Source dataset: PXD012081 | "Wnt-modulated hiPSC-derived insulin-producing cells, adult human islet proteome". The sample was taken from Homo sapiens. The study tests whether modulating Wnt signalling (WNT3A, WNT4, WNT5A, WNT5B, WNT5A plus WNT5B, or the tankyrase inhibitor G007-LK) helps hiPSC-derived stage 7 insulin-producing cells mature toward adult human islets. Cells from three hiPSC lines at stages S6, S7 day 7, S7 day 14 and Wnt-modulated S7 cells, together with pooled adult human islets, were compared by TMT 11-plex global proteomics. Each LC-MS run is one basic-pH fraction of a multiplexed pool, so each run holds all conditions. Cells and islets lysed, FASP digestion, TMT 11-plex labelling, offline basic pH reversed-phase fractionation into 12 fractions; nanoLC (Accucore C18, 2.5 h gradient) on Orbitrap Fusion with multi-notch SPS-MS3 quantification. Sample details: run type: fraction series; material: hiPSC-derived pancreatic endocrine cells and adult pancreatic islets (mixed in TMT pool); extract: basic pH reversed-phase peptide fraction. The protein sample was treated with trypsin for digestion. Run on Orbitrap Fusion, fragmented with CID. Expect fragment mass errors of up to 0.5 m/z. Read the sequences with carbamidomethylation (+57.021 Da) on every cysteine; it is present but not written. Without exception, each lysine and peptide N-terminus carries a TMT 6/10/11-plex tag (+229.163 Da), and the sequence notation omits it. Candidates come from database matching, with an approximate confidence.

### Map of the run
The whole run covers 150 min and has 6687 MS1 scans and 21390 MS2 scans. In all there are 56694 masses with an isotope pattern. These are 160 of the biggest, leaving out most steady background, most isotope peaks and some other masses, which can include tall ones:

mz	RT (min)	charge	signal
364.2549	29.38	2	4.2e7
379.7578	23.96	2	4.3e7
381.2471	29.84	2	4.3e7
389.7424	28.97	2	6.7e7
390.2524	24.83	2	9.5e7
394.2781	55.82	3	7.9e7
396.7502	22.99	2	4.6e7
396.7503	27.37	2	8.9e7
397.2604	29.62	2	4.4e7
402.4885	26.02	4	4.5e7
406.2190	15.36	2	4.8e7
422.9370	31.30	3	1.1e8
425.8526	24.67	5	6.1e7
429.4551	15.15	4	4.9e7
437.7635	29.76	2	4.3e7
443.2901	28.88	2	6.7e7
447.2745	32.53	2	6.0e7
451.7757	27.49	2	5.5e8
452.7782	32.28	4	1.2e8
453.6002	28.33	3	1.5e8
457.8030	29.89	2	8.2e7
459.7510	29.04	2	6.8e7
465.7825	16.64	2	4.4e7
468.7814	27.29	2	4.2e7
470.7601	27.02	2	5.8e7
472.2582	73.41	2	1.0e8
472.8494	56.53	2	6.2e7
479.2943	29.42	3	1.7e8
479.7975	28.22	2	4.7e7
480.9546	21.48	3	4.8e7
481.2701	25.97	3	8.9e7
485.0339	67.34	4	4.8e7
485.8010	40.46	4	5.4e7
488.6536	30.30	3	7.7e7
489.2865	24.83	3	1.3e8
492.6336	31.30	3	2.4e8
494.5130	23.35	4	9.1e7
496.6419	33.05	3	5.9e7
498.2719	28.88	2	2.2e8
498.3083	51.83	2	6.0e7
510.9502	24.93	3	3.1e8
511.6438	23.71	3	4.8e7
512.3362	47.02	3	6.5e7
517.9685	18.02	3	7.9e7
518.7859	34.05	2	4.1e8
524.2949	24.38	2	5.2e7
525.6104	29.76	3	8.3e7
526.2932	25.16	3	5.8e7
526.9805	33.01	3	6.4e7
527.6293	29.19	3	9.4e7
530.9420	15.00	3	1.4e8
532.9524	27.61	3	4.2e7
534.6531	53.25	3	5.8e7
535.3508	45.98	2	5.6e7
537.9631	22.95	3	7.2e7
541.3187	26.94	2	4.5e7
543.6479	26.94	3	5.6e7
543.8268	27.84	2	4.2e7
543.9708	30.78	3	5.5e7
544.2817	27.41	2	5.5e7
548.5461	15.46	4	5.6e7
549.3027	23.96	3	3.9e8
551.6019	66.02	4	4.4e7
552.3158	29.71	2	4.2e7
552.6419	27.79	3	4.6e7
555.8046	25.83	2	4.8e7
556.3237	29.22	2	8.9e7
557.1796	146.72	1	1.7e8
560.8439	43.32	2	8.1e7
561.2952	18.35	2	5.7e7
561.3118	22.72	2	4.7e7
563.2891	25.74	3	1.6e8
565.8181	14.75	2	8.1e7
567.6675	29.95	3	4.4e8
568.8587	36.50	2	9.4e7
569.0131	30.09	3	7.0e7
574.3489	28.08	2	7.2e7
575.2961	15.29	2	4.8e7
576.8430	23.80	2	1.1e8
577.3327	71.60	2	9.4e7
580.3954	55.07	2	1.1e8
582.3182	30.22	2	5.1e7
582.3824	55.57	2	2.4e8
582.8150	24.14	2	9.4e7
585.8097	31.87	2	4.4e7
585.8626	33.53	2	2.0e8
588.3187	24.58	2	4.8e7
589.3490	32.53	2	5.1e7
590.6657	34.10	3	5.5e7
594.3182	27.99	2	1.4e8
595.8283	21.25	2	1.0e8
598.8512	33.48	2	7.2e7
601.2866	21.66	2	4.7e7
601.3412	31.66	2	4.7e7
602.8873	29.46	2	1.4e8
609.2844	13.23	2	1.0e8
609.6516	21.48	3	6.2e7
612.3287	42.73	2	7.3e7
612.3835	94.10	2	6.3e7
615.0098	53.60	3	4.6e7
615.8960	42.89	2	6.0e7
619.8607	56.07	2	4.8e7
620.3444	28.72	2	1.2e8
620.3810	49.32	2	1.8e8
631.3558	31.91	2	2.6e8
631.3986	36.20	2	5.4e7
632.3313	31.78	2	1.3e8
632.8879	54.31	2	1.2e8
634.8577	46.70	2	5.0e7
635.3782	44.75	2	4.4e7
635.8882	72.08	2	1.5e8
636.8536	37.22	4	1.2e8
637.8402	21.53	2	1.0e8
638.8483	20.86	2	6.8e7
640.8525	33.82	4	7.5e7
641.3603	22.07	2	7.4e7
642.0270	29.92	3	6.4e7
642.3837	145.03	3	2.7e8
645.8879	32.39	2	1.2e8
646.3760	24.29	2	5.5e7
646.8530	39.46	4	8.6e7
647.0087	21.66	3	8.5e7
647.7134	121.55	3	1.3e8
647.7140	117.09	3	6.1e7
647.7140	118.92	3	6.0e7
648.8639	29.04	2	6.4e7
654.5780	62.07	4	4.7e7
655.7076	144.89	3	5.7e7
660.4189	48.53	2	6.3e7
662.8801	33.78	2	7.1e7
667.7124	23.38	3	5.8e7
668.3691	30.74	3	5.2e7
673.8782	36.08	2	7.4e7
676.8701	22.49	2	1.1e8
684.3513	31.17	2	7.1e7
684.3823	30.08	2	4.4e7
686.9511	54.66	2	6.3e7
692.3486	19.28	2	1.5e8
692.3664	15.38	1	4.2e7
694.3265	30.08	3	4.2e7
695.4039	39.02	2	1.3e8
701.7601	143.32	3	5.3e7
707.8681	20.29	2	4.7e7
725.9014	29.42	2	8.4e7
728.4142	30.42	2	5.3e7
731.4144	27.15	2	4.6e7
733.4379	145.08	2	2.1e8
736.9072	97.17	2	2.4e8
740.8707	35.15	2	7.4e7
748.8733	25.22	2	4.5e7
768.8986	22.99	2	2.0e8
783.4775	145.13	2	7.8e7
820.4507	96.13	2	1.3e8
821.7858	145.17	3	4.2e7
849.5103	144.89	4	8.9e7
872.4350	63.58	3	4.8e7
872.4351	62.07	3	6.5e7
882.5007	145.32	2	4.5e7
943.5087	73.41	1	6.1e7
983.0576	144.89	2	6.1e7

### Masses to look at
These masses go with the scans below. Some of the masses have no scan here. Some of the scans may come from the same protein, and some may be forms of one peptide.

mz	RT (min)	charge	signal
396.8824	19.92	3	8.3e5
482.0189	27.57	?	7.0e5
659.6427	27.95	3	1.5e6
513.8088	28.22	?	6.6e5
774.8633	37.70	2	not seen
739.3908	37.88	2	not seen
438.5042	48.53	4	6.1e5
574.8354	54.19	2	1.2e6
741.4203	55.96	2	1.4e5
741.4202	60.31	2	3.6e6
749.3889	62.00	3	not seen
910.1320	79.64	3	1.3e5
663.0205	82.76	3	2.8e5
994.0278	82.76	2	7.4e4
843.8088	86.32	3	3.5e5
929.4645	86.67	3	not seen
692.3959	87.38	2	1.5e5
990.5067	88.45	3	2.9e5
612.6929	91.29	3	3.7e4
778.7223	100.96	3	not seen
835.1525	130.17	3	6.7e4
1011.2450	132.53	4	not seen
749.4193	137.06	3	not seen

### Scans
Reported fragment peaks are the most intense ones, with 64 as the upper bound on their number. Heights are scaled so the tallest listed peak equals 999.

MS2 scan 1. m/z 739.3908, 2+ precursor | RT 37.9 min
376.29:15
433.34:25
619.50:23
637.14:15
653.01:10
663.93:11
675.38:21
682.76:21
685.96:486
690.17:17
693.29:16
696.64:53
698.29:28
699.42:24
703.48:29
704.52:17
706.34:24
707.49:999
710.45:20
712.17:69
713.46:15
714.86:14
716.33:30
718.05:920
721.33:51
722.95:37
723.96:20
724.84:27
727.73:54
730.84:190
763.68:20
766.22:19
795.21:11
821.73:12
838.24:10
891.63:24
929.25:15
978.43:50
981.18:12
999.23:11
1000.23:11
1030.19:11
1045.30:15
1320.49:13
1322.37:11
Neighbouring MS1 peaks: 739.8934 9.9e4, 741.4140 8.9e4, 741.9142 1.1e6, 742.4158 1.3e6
Peak assignments: y2 at 433.34, y4 at 619.50, b4 at 712.17
Sequence: TM(ox)AYFGEGK
Reliability: fairly high

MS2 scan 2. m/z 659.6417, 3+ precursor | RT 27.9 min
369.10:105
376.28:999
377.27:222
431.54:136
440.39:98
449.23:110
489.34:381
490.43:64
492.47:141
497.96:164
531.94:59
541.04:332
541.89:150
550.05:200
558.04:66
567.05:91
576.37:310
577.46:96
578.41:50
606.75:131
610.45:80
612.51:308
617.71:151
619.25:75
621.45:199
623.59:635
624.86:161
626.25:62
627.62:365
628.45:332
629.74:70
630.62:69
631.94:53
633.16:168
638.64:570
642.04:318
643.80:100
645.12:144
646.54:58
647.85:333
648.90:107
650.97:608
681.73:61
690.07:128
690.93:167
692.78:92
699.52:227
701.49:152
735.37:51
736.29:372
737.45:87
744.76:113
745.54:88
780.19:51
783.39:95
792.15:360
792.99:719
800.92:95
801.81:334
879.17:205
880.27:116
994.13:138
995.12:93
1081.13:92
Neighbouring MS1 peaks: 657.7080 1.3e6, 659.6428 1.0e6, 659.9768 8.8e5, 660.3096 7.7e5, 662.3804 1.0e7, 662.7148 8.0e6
Peak assignments: y1 at 376.28, y2 at 489.34, y3 at 576.37, y4 at 736.29, y6^2 at 492.47, y7^2 at 550.05, b5 at 780.19, b6^2 at 440.39, b7^2 at 497.96, b9^2 at 621.45, b10^2 at 701.49, b11^2 at 744.76, b12^2 at 801.81, b9-H2O^2 at 612.51, y1 M+1 at 377.27, y2 M+1 at 490.43, y3 M+1 at 577.46, y4 M+1 at 737.45
Sequence: NSM(ox)DSVDSCCSLK
Reliability: high

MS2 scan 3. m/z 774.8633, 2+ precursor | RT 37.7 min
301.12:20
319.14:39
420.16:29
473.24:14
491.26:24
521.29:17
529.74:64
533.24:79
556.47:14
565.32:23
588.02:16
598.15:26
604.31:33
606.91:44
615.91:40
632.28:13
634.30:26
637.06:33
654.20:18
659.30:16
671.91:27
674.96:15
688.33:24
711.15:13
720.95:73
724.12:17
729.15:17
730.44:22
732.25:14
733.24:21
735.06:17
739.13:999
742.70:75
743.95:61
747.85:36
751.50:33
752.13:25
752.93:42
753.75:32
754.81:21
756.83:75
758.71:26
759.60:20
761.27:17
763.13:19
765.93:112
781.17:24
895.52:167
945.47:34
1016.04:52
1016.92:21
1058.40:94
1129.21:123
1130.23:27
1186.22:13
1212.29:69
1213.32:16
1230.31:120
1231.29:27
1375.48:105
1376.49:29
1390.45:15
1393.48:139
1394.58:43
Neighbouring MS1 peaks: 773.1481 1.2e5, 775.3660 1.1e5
Peak assignments: y2 at 319.14, y3 at 420.16, y4 at 491.26, b3 at 533.24, b4 at 634.30, b5 at 781.17, b6 at 895.52, b7 at 1058.40, b8 at 1129.21, b9 at 1230.31, b10 at 1393.48, y2-H2O at 301.12, b10-H2O at 1375.48, precursor-H2O^2 at 765.93, b8 M+1 at 1130.23, b9 M+1 at 1231.29, b10 M+1 at 1394.58
Sequence: STDTFNYATYH
Reliability: high

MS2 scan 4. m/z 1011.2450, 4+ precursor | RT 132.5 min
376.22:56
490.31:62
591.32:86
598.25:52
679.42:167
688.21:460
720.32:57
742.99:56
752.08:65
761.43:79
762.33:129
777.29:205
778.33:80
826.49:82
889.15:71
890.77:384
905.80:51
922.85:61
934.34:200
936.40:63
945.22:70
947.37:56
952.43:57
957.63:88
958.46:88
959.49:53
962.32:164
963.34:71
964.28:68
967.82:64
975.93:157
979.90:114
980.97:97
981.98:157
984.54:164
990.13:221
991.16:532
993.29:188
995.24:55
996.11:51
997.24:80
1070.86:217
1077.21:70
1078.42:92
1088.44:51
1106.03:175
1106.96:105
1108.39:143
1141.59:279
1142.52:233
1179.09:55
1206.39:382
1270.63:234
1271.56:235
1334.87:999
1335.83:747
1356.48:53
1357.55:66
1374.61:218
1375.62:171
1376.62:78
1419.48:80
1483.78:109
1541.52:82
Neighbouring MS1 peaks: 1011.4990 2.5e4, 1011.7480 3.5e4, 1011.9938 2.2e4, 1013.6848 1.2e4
Peak assignments: y1 at 376.22, y2 at 490.31, y3 at 591.32, y4 at 720.32, y5 at 777.29, y7 at 962.32, y9 at 1206.39, y11 at 1374.61, y11^2 at 688.21, y18^2 at 1088.44, b6 at 889.15, b10^2 at 826.49, b11^2 at 890.77, b12^2 at 934.34, b14^2 at 1070.86, b15^2 at 1106.03, b16^2 at 1141.59, b18^2 at 1270.63, b19^2 at 1334.87, y11-H2O at 1356.48, y11-NH3 at 1357.55, a5 or b9^2 at 762.33, y5 M+1 at 778.33, y7 M+1 at 963.34, y11 M+1 at 1375.62
Sequence: QTMAEVFEKEQSICAAEEQPAEDGQGETNK
Reliability: high

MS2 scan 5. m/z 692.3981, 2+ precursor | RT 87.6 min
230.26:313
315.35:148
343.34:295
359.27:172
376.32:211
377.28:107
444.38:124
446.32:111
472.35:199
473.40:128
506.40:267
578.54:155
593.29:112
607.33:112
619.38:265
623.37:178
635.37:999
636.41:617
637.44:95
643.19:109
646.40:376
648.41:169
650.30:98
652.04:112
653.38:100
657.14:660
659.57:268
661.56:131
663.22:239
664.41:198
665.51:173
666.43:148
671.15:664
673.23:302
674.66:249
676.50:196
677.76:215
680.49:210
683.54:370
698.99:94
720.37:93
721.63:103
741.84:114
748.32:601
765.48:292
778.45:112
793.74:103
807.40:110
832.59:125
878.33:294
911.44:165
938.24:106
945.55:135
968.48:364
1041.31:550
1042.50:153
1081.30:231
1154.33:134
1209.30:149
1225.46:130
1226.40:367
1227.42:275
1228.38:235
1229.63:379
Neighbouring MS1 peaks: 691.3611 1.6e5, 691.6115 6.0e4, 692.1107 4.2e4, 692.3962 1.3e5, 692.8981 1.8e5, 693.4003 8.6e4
Peak assignments: y6 at 765.48, y7 at 878.33, y8 at 1041.31, b1 at 343.34, b2 at 506.40, b3 at 619.38, b4 at 748.32, b5 at 911.44, b6 at 968.48, a1 at 315.35, precursor-H2O^2 at 683.54, y8 M+1 at 1042.50
Sequence: LYIEYGIQR
Reliability: high

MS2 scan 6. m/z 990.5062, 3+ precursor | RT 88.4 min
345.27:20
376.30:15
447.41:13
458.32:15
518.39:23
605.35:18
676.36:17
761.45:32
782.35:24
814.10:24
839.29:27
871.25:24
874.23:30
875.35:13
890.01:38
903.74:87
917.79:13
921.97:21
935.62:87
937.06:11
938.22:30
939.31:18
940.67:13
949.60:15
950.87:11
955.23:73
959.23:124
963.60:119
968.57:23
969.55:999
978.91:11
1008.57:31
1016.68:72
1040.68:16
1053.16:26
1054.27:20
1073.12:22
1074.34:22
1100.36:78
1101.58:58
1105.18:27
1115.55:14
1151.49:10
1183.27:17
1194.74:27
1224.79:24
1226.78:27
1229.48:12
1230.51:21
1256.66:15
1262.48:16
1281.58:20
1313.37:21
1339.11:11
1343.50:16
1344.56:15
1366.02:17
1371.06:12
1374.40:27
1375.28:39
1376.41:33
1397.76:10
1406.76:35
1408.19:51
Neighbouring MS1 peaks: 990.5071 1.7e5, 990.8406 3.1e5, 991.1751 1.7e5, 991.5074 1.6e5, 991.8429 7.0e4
Peak assignments: y8 at 1100.36, y13^2 at 959.23, b6 at 938.22, b7 at 1053.16, b12^2 at 935.62, b6 M+1 at 939.31, b7 M+1 at 1054.27
Sequence: DIFAM(ox)DDKSENEPIENEAAK
Reliability: high

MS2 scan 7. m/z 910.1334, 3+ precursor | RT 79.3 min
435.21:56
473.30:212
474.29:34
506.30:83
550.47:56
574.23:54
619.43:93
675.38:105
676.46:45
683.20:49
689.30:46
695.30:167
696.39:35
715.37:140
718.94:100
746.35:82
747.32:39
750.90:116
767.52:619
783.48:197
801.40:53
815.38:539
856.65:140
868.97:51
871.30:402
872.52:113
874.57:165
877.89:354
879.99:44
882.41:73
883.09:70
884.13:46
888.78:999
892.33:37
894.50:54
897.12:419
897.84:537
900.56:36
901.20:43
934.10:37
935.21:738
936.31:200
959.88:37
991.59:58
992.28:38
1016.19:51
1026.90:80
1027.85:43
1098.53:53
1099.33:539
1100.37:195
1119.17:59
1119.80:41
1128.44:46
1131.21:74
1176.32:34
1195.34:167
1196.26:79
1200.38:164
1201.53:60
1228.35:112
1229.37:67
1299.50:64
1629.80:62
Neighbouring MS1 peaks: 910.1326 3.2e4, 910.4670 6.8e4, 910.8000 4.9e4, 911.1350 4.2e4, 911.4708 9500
Peak assignments: y2 at 473.30, y3 at 574.23, y4 at 675.38, y5 at 746.35, y6 at 874.57, y8 at 1099.33, y9 at 1228.35, y10 at 1299.50, y11^2 at 718.94, y12^2 at 767.52, y14^2 at 897.84, y17^2 at 1026.90, y19^2 at 1176.32, b6 at 935.21, b8 at 1195.34, b10^2 at 715.37, b11^2 at 750.90, b12^2 at 815.38, b18^2 at 1128.44, y2 M+1 at 474.29, y4 M+1 at 676.46, y5 M+1 at 747.32, b6 M+1 at 936.31, y8 M+1 at 1100.37, b8 M+1 at 1196.26, y9 M+1 at 1229.37
Sequence: M(ox)LWGSDPYPHAEPQQATTPK
Reliability: high

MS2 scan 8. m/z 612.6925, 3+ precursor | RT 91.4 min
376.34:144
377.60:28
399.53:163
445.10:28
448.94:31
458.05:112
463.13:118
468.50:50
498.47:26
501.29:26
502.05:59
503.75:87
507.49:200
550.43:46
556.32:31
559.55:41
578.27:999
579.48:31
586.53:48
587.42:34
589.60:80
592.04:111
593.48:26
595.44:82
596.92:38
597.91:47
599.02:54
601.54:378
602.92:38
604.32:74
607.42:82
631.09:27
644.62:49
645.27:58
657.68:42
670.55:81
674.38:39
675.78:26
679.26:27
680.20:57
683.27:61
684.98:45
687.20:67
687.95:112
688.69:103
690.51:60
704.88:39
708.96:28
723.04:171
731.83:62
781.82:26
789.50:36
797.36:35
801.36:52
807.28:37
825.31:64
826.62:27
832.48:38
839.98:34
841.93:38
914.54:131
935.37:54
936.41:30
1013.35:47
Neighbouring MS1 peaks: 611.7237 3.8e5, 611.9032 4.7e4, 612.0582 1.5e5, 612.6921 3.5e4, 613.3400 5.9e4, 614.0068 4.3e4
Peak assignments: -
Sequence: unassigned

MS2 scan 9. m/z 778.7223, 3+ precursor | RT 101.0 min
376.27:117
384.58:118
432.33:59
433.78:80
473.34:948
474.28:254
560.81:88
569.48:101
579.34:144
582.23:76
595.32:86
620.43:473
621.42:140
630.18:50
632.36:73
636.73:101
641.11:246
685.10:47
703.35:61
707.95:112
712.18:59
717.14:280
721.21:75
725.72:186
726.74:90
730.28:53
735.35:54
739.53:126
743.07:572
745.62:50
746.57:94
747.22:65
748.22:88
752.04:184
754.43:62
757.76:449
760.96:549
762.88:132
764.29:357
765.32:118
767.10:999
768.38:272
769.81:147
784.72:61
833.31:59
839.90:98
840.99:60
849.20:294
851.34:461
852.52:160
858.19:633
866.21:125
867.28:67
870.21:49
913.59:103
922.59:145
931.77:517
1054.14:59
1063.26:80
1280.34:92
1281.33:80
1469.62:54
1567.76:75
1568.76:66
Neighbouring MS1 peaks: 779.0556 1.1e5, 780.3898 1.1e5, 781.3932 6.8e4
Peak assignments: y1 at 376.27, y2 at 473.34, y3 at 620.43, y4 at 767.10, y5 at 866.21, y5^2 at 433.78, y9^2 at 636.73, b2 at 432.33, b3 at 579.34, b5 at 764.29, b6 at 851.34, b8 at 1063.26, b9^2 at 560.81, b10 at 1280.34, b10^2 at 641.11, b13 at 1567.76, b14^2 at 858.19, b15^2 at 931.77, b5-NH3 at 747.22, b6-H2O at 833.31, b12-H2O^2 at 725.72, b15-H2O^2 at 922.59, y2 M+1 at 474.28, y3 M+1 at 621.42, b5 M+1 at 765.32, b6 M+1 at 852.52, y5 M+1 at 867.28, b10 M+1 at 1281.33, b13 M+1 at 1568.76
Sequence: TTFGQSPDGCSTVM(ox)FPK
Reliability: high

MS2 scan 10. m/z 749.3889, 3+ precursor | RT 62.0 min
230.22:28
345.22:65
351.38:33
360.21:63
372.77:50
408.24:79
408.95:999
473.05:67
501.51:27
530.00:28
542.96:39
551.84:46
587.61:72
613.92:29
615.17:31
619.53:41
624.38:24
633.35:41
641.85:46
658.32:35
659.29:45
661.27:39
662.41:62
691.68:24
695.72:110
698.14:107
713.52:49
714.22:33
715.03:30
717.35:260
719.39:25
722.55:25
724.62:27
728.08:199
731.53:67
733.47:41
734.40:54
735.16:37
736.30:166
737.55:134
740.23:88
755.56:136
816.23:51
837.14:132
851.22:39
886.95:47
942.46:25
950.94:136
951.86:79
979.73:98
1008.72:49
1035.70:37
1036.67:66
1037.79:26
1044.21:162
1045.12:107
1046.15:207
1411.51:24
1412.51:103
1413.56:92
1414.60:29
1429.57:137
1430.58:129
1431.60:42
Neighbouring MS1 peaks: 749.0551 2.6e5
Peak assignments: -
Sequence: no reliable match

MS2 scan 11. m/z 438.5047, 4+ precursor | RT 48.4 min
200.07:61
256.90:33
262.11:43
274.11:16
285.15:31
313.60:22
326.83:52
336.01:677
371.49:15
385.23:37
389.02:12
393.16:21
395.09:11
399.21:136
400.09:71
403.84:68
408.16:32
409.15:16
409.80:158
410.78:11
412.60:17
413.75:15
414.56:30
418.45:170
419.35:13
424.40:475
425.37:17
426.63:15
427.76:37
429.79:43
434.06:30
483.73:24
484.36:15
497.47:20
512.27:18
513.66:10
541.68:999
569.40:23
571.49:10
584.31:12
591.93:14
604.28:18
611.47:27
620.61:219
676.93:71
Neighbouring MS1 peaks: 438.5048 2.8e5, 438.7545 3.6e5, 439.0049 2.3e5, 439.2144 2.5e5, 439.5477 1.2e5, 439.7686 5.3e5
Peak assignments: y2 at 262.11, y3 at 399.21, y5 at 569.40, y5^2 at 285.15, y6^2 at 336.01, y7^2 at 393.16, b7^2 at 541.68, b9^2 at 620.61, b10^2 at 676.93, b5-H2O^2 at 418.45
Sequence: RPAIWIDTGIHSR
Reliability: high

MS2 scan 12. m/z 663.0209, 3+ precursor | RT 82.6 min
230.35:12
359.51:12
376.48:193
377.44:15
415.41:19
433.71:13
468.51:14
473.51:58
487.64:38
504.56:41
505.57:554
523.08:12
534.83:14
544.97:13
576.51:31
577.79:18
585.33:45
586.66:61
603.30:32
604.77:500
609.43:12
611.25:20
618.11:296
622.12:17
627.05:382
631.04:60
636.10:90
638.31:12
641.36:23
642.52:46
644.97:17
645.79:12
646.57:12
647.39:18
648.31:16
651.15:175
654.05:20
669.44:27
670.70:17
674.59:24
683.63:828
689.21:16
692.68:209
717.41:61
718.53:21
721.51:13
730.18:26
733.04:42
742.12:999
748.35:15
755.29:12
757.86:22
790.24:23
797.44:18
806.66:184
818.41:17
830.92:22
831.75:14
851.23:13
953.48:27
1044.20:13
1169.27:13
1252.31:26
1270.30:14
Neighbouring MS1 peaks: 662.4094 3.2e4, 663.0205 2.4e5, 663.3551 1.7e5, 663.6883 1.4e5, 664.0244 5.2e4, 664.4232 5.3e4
Peak assignments: y1 at 376.48, y2 at 505.57, y3 at 604.77, y4 at 717.41, b3 at 618.11, b6 at 953.48, b8^2 at 585.33, b9^2 at 636.10, b10^2 at 692.68, b11^2 at 742.12, b12^2 at 806.66, b8-H2O^2 at 576.51, b9-H2O^2 at 627.05, b10-H2O^2 at 683.63, b11-H2O^2 at 733.04, y1 M+1 at 377.44, y4 M+1 at 718.53
Sequence: VCEATYDTTLVEK
Reliability: high

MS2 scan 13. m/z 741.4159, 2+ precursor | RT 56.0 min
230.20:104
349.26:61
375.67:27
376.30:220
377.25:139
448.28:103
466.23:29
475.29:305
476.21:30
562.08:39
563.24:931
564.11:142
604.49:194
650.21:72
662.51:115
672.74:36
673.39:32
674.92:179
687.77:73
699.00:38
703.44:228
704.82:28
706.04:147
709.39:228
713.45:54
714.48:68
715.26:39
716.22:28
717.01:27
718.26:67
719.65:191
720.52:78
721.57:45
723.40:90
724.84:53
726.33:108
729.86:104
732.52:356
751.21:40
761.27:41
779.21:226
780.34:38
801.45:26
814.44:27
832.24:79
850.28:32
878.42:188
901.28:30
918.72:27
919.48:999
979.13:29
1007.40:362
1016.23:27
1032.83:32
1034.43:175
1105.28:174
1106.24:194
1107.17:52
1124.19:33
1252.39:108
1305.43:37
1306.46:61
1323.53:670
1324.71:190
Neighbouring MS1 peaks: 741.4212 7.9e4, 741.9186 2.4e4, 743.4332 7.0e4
Peak assignments: y1 at 376.30, y2 at 475.29, y3 at 604.49, y4 at 703.44, y6 at 919.48, y7 at 1034.43, y8 at 1105.28, b2 at 448.28, b3 at 563.24, b4 at 650.21, b5 at 779.21, b6 at 878.42, b7 at 1007.40, y5-H2O at 814.44, b5-H2O at 761.27, a1 at 349.26, precursor-H2O^2 at 732.52, y2 M+1 at 476.21, b3 M+1 at 564.11, b5 M+1 at 780.34
Sequence: FAN(deam)SEVEVK
Reliability: high

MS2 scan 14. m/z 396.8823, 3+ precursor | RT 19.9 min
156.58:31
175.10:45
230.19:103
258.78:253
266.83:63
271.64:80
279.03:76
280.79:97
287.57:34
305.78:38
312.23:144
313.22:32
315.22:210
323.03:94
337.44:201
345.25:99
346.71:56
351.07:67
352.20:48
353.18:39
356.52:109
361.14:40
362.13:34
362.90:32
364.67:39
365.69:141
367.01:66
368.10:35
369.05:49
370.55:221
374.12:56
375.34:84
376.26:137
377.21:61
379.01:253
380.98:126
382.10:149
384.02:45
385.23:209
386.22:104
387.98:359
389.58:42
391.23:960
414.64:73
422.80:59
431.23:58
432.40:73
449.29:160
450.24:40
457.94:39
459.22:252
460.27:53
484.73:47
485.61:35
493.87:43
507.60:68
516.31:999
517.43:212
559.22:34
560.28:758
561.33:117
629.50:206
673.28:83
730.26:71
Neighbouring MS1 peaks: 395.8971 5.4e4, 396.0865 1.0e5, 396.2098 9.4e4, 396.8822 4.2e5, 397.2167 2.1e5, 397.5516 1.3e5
Peak assignments: y1 at 175.10, y2 at 312.23, y3 at 459.22, y3^2 at 230.19, y4 at 516.31, y4^2 at 258.78, y5 at 629.50, y5^2 at 315.22, y7^2 at 422.80, b1 at 345.25, b2 at 432.40, b3 at 560.28, b4 at 673.28, b4^2 at 337.44, b5^2 at 365.69, precursor-H2O^3 at 391.23, y3 M+1 at 460.27, y4 M+1 at 517.43, b3 M+1 at 561.33
Sequence: DSQLGFHR
Reliability: high

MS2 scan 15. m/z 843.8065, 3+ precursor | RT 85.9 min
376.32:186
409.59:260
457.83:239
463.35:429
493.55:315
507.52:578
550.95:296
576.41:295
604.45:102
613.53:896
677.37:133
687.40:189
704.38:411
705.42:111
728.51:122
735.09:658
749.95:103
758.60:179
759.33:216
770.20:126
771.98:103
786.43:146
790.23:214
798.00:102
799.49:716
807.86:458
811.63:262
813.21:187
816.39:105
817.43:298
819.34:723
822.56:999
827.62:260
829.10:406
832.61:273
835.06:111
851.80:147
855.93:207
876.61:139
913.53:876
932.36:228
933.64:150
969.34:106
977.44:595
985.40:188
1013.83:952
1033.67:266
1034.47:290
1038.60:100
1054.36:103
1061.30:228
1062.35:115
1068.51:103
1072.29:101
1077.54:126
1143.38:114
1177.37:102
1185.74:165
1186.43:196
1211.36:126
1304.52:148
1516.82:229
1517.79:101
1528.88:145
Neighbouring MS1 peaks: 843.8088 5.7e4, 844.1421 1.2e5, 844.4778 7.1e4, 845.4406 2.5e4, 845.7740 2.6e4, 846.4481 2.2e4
Peak assignments: y1 at 376.32, y2 at 463.35, y3 at 576.41, y4 at 704.38, y5 at 819.34, y6 at 932.36, y9 at 1304.52, y11 at 1516.82, y11^2 at 759.33, b3 at 817.43, b3^2 at 409.59, b4^2 at 457.83, b5 at 1013.83, b5^2 at 507.52, b7^2 at 613.53, b8^2 at 677.37, b9^2 at 735.09, b11^2 at 855.93, b12^2 at 913.53, b13^2 at 977.44, b14^2 at 1034.47, b15^2 at 1077.54, y4-NH3 at 687.40, y4 M+1 at 705.42, y11 M+1 at 1517.79
Sequence: KTEPVPDQDELDQLSK
Reliability: high

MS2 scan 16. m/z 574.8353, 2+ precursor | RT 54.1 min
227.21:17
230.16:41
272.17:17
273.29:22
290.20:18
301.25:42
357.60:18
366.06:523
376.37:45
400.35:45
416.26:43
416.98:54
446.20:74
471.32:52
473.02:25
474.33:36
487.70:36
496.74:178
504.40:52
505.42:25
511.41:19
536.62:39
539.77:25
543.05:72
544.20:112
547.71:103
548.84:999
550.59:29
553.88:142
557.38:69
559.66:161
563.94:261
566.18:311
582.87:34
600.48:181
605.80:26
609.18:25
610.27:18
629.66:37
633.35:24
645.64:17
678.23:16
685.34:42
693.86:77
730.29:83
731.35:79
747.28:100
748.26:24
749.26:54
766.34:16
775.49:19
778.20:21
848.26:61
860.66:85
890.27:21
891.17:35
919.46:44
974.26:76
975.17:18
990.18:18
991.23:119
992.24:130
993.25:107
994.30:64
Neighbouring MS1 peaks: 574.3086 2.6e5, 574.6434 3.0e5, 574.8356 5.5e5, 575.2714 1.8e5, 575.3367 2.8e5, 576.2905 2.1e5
Peak assignments: y4 at 548.84, y6 at 749.26, y7 at 848.26, b1 at 301.25, b3 at 471.32, b4 at 600.48, b5 at 747.28, y6-H2O^2 at 366.06, precursor-H2O^2 at 566.18, b5 M+1 at 748.26
Sequence: AVAEFLNR
Reliability: high

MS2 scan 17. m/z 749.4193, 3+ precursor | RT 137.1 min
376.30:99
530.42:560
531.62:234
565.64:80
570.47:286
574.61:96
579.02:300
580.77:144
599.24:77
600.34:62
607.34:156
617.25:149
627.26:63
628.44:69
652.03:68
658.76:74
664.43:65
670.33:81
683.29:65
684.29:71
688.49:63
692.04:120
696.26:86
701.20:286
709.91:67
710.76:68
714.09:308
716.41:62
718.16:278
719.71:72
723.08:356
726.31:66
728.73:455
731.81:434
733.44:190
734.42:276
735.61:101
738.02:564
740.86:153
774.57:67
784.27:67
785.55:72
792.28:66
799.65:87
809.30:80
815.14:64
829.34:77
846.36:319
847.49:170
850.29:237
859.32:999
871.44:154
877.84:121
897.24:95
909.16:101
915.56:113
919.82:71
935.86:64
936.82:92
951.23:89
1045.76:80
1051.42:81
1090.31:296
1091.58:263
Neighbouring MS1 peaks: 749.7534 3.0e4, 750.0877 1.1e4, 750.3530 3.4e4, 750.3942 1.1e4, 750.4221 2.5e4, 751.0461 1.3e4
Peak assignments: y1 at 376.30, y4 at 617.25, y10^2 at 579.02, y12^2 at 701.20, b5 at 733.44, b6 at 846.36, b12^2 at 723.08, b15^2 at 859.32, y12-H2O^2 at 692.04, b12-H2O^2 at 714.09, y3 or y9^2 at 530.42, b6 M+1 at 847.49
Sequence: STLTTLPFPGAEANSPGK
Reliability: high

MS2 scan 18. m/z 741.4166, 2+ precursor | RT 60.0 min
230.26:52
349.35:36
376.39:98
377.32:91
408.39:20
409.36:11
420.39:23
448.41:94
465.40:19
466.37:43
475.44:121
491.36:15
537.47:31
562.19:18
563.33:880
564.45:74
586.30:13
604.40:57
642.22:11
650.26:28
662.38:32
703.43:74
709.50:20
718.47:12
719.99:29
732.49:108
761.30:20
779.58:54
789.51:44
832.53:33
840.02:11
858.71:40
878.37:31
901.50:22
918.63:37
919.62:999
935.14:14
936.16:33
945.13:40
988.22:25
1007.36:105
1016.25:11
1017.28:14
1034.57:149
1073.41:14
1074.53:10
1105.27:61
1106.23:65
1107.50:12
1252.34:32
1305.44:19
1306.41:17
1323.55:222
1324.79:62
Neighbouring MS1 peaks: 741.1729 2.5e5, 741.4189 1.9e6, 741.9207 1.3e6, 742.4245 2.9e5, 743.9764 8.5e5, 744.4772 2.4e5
Same precursor as scan 13, but 4 min later. The peaks in common include that scan's b6, b7, y1, y2, y3, y4, y6 and y7.
Peak assignments: y1 at 376.39, y2 at 475.44, y3 at 604.40, y4 at 703.43, y5 at 832.53, y6 at 919.62, y7 at 1034.57, b2 at 448.41, b3 at 563.33, b4 at 650.26, b5 at 779.58, b6 at 878.37, b7 at 1007.36, y6-H2O at 901.50, b5-H2O at 761.30, a1 at 349.35, a2 at 420.39, precursor-H2O^2 at 732.49, b3 M+1 at 564.45
Sequence: FAN(deam)SEVEVK
Reliability: high

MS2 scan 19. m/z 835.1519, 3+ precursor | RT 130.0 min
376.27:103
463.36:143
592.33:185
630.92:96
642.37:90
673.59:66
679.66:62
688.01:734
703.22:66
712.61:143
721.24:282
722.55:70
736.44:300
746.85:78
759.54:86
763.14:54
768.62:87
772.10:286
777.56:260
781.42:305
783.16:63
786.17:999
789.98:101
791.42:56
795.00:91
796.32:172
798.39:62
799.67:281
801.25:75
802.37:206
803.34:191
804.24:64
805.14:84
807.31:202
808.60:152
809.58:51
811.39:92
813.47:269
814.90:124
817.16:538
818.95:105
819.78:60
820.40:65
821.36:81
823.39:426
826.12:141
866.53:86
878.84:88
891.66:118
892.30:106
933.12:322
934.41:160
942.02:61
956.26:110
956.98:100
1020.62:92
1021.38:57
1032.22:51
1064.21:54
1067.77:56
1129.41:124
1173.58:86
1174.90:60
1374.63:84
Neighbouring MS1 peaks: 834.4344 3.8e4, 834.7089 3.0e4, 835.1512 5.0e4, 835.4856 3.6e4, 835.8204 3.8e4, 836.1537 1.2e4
Peak assignments: y1 at 376.27, y2 at 463.36, y3 at 592.33, y4 at 721.24, y6 at 933.12, y8 at 1129.41, y12^2 at 781.42, b7^2 at 630.92, b8 at 1374.63, b8^2 at 688.01, b9^2 at 736.44, b10^2 at 786.17, b12^2 at 892.30, b13^2 at 956.26, y4-H2O at 703.22, b3-H2O at 811.39
Sequence: IKELASCNPVVLEESK
Reliability: high

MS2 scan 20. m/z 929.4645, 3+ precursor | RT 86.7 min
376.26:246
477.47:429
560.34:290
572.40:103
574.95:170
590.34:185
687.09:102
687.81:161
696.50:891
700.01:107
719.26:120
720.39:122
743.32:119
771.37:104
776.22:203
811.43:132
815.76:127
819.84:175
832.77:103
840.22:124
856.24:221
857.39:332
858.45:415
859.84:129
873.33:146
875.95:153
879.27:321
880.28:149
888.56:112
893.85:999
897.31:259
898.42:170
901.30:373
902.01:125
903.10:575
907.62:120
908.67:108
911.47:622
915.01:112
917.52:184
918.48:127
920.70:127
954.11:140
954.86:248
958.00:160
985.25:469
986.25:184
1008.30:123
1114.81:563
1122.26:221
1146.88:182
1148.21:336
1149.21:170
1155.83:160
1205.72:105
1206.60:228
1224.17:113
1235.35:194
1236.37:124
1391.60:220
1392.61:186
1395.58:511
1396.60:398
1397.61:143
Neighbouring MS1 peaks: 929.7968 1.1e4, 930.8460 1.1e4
Peak assignments: y1 at 376.26, y3 at 590.34, y4 at 719.26, y5 at 879.27, y6 at 1008.30, y7 at 1122.26, y10 at 1391.60, y10^2 at 696.50, y11^2 at 776.22, y12^2 at 819.84, y13^2 at 901.30, b5 at 743.32, b6 at 856.24, b7 at 985.25, b8 at 1148.21, b9 at 1235.35, b10 at 1395.58, b13^2 at 832.77, b15^2 at 954.11, b18^2 at 1155.83, b19^2 at 1205.72, y5 M+1 at 880.28, b7 M+1 at 986.25, b8 M+1 at 1149.21, b9 M+1 at 1236.37, y10 M+1 at 1392.61, b10 M+1 at 1396.60
Sequence: TIQGNIEYSCPATNECEITK
Reliability: high

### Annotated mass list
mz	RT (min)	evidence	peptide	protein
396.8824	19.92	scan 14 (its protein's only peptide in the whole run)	DSQLGFHR	RCC1L (rests on one peptide)
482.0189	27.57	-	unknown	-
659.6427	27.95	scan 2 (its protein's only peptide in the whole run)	NSM(ox)DSVDSCCSLK	AKAP1 (rests on one peptide)
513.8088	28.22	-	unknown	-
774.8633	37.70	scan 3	STDTFNYATYH	CPA1
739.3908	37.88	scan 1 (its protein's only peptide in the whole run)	TM(ox)AYFGEGK	PRSS12 (rests on one peptide)
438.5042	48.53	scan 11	RPAIWIDTGIHSR	CPA1
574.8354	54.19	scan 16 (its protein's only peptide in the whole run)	AVAEFLNR	TFAP2A (rests on one peptide)
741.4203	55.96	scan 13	FAN(deam)SEVEVK	CPA1
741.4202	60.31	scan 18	FAN(deam)SEVEVK	CPA1
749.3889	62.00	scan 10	unknown	-
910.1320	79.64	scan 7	M(ox)LWGSDPYPHAEPQQATTPK	PRRC2C
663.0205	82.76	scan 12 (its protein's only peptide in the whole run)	VCEATYDTTLVEK	PTP4A1 (rests on one peptide)
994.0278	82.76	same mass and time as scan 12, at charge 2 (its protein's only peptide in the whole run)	VCEATYDTTLVEK	PTP4A1 (rests on one peptide)
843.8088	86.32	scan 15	KTEPVPDQDELDQLSK	CPA1
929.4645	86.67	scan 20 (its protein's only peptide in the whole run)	TIQGNIEYSCPATNECEITK	ESRRB (or a close relative) (rests on one peptide)
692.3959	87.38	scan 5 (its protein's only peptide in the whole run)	LYIEYGIQR	IL1RAP (rests on one peptide)
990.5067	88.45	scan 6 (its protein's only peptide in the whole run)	DIFAM(ox)DDKSENEPIENEAAK	SUCLG2 (rests on one peptide)
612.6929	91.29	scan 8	unknown	-
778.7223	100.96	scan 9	TTFGQSPDGCSTVM(ox)FPK	CDYL
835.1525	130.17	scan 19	IKELASCNPVVLEESK	CDYL
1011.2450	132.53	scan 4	QTMAEVFEKEQSICAAEEQPAEDGQGETNK	SEC63
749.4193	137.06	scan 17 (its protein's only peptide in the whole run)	STLTTLPFPGAEANSPGK	MACIR (rests on one peptide)

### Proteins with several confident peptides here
- Scans 3, 11, 13, 15 and 18: 4 peptides of Carboxypeptidase A1 (CPA1, P15085). These scans cover residues 113-123, 169-181, 279-287 and 319-334 of its 419 residues.
- Scans 9 and 19: 2 peptides of Chromodomain Y-like protein (CDYL, Q9Y232). These scans cover residues 476-492 and 537-552 of its 598 residues.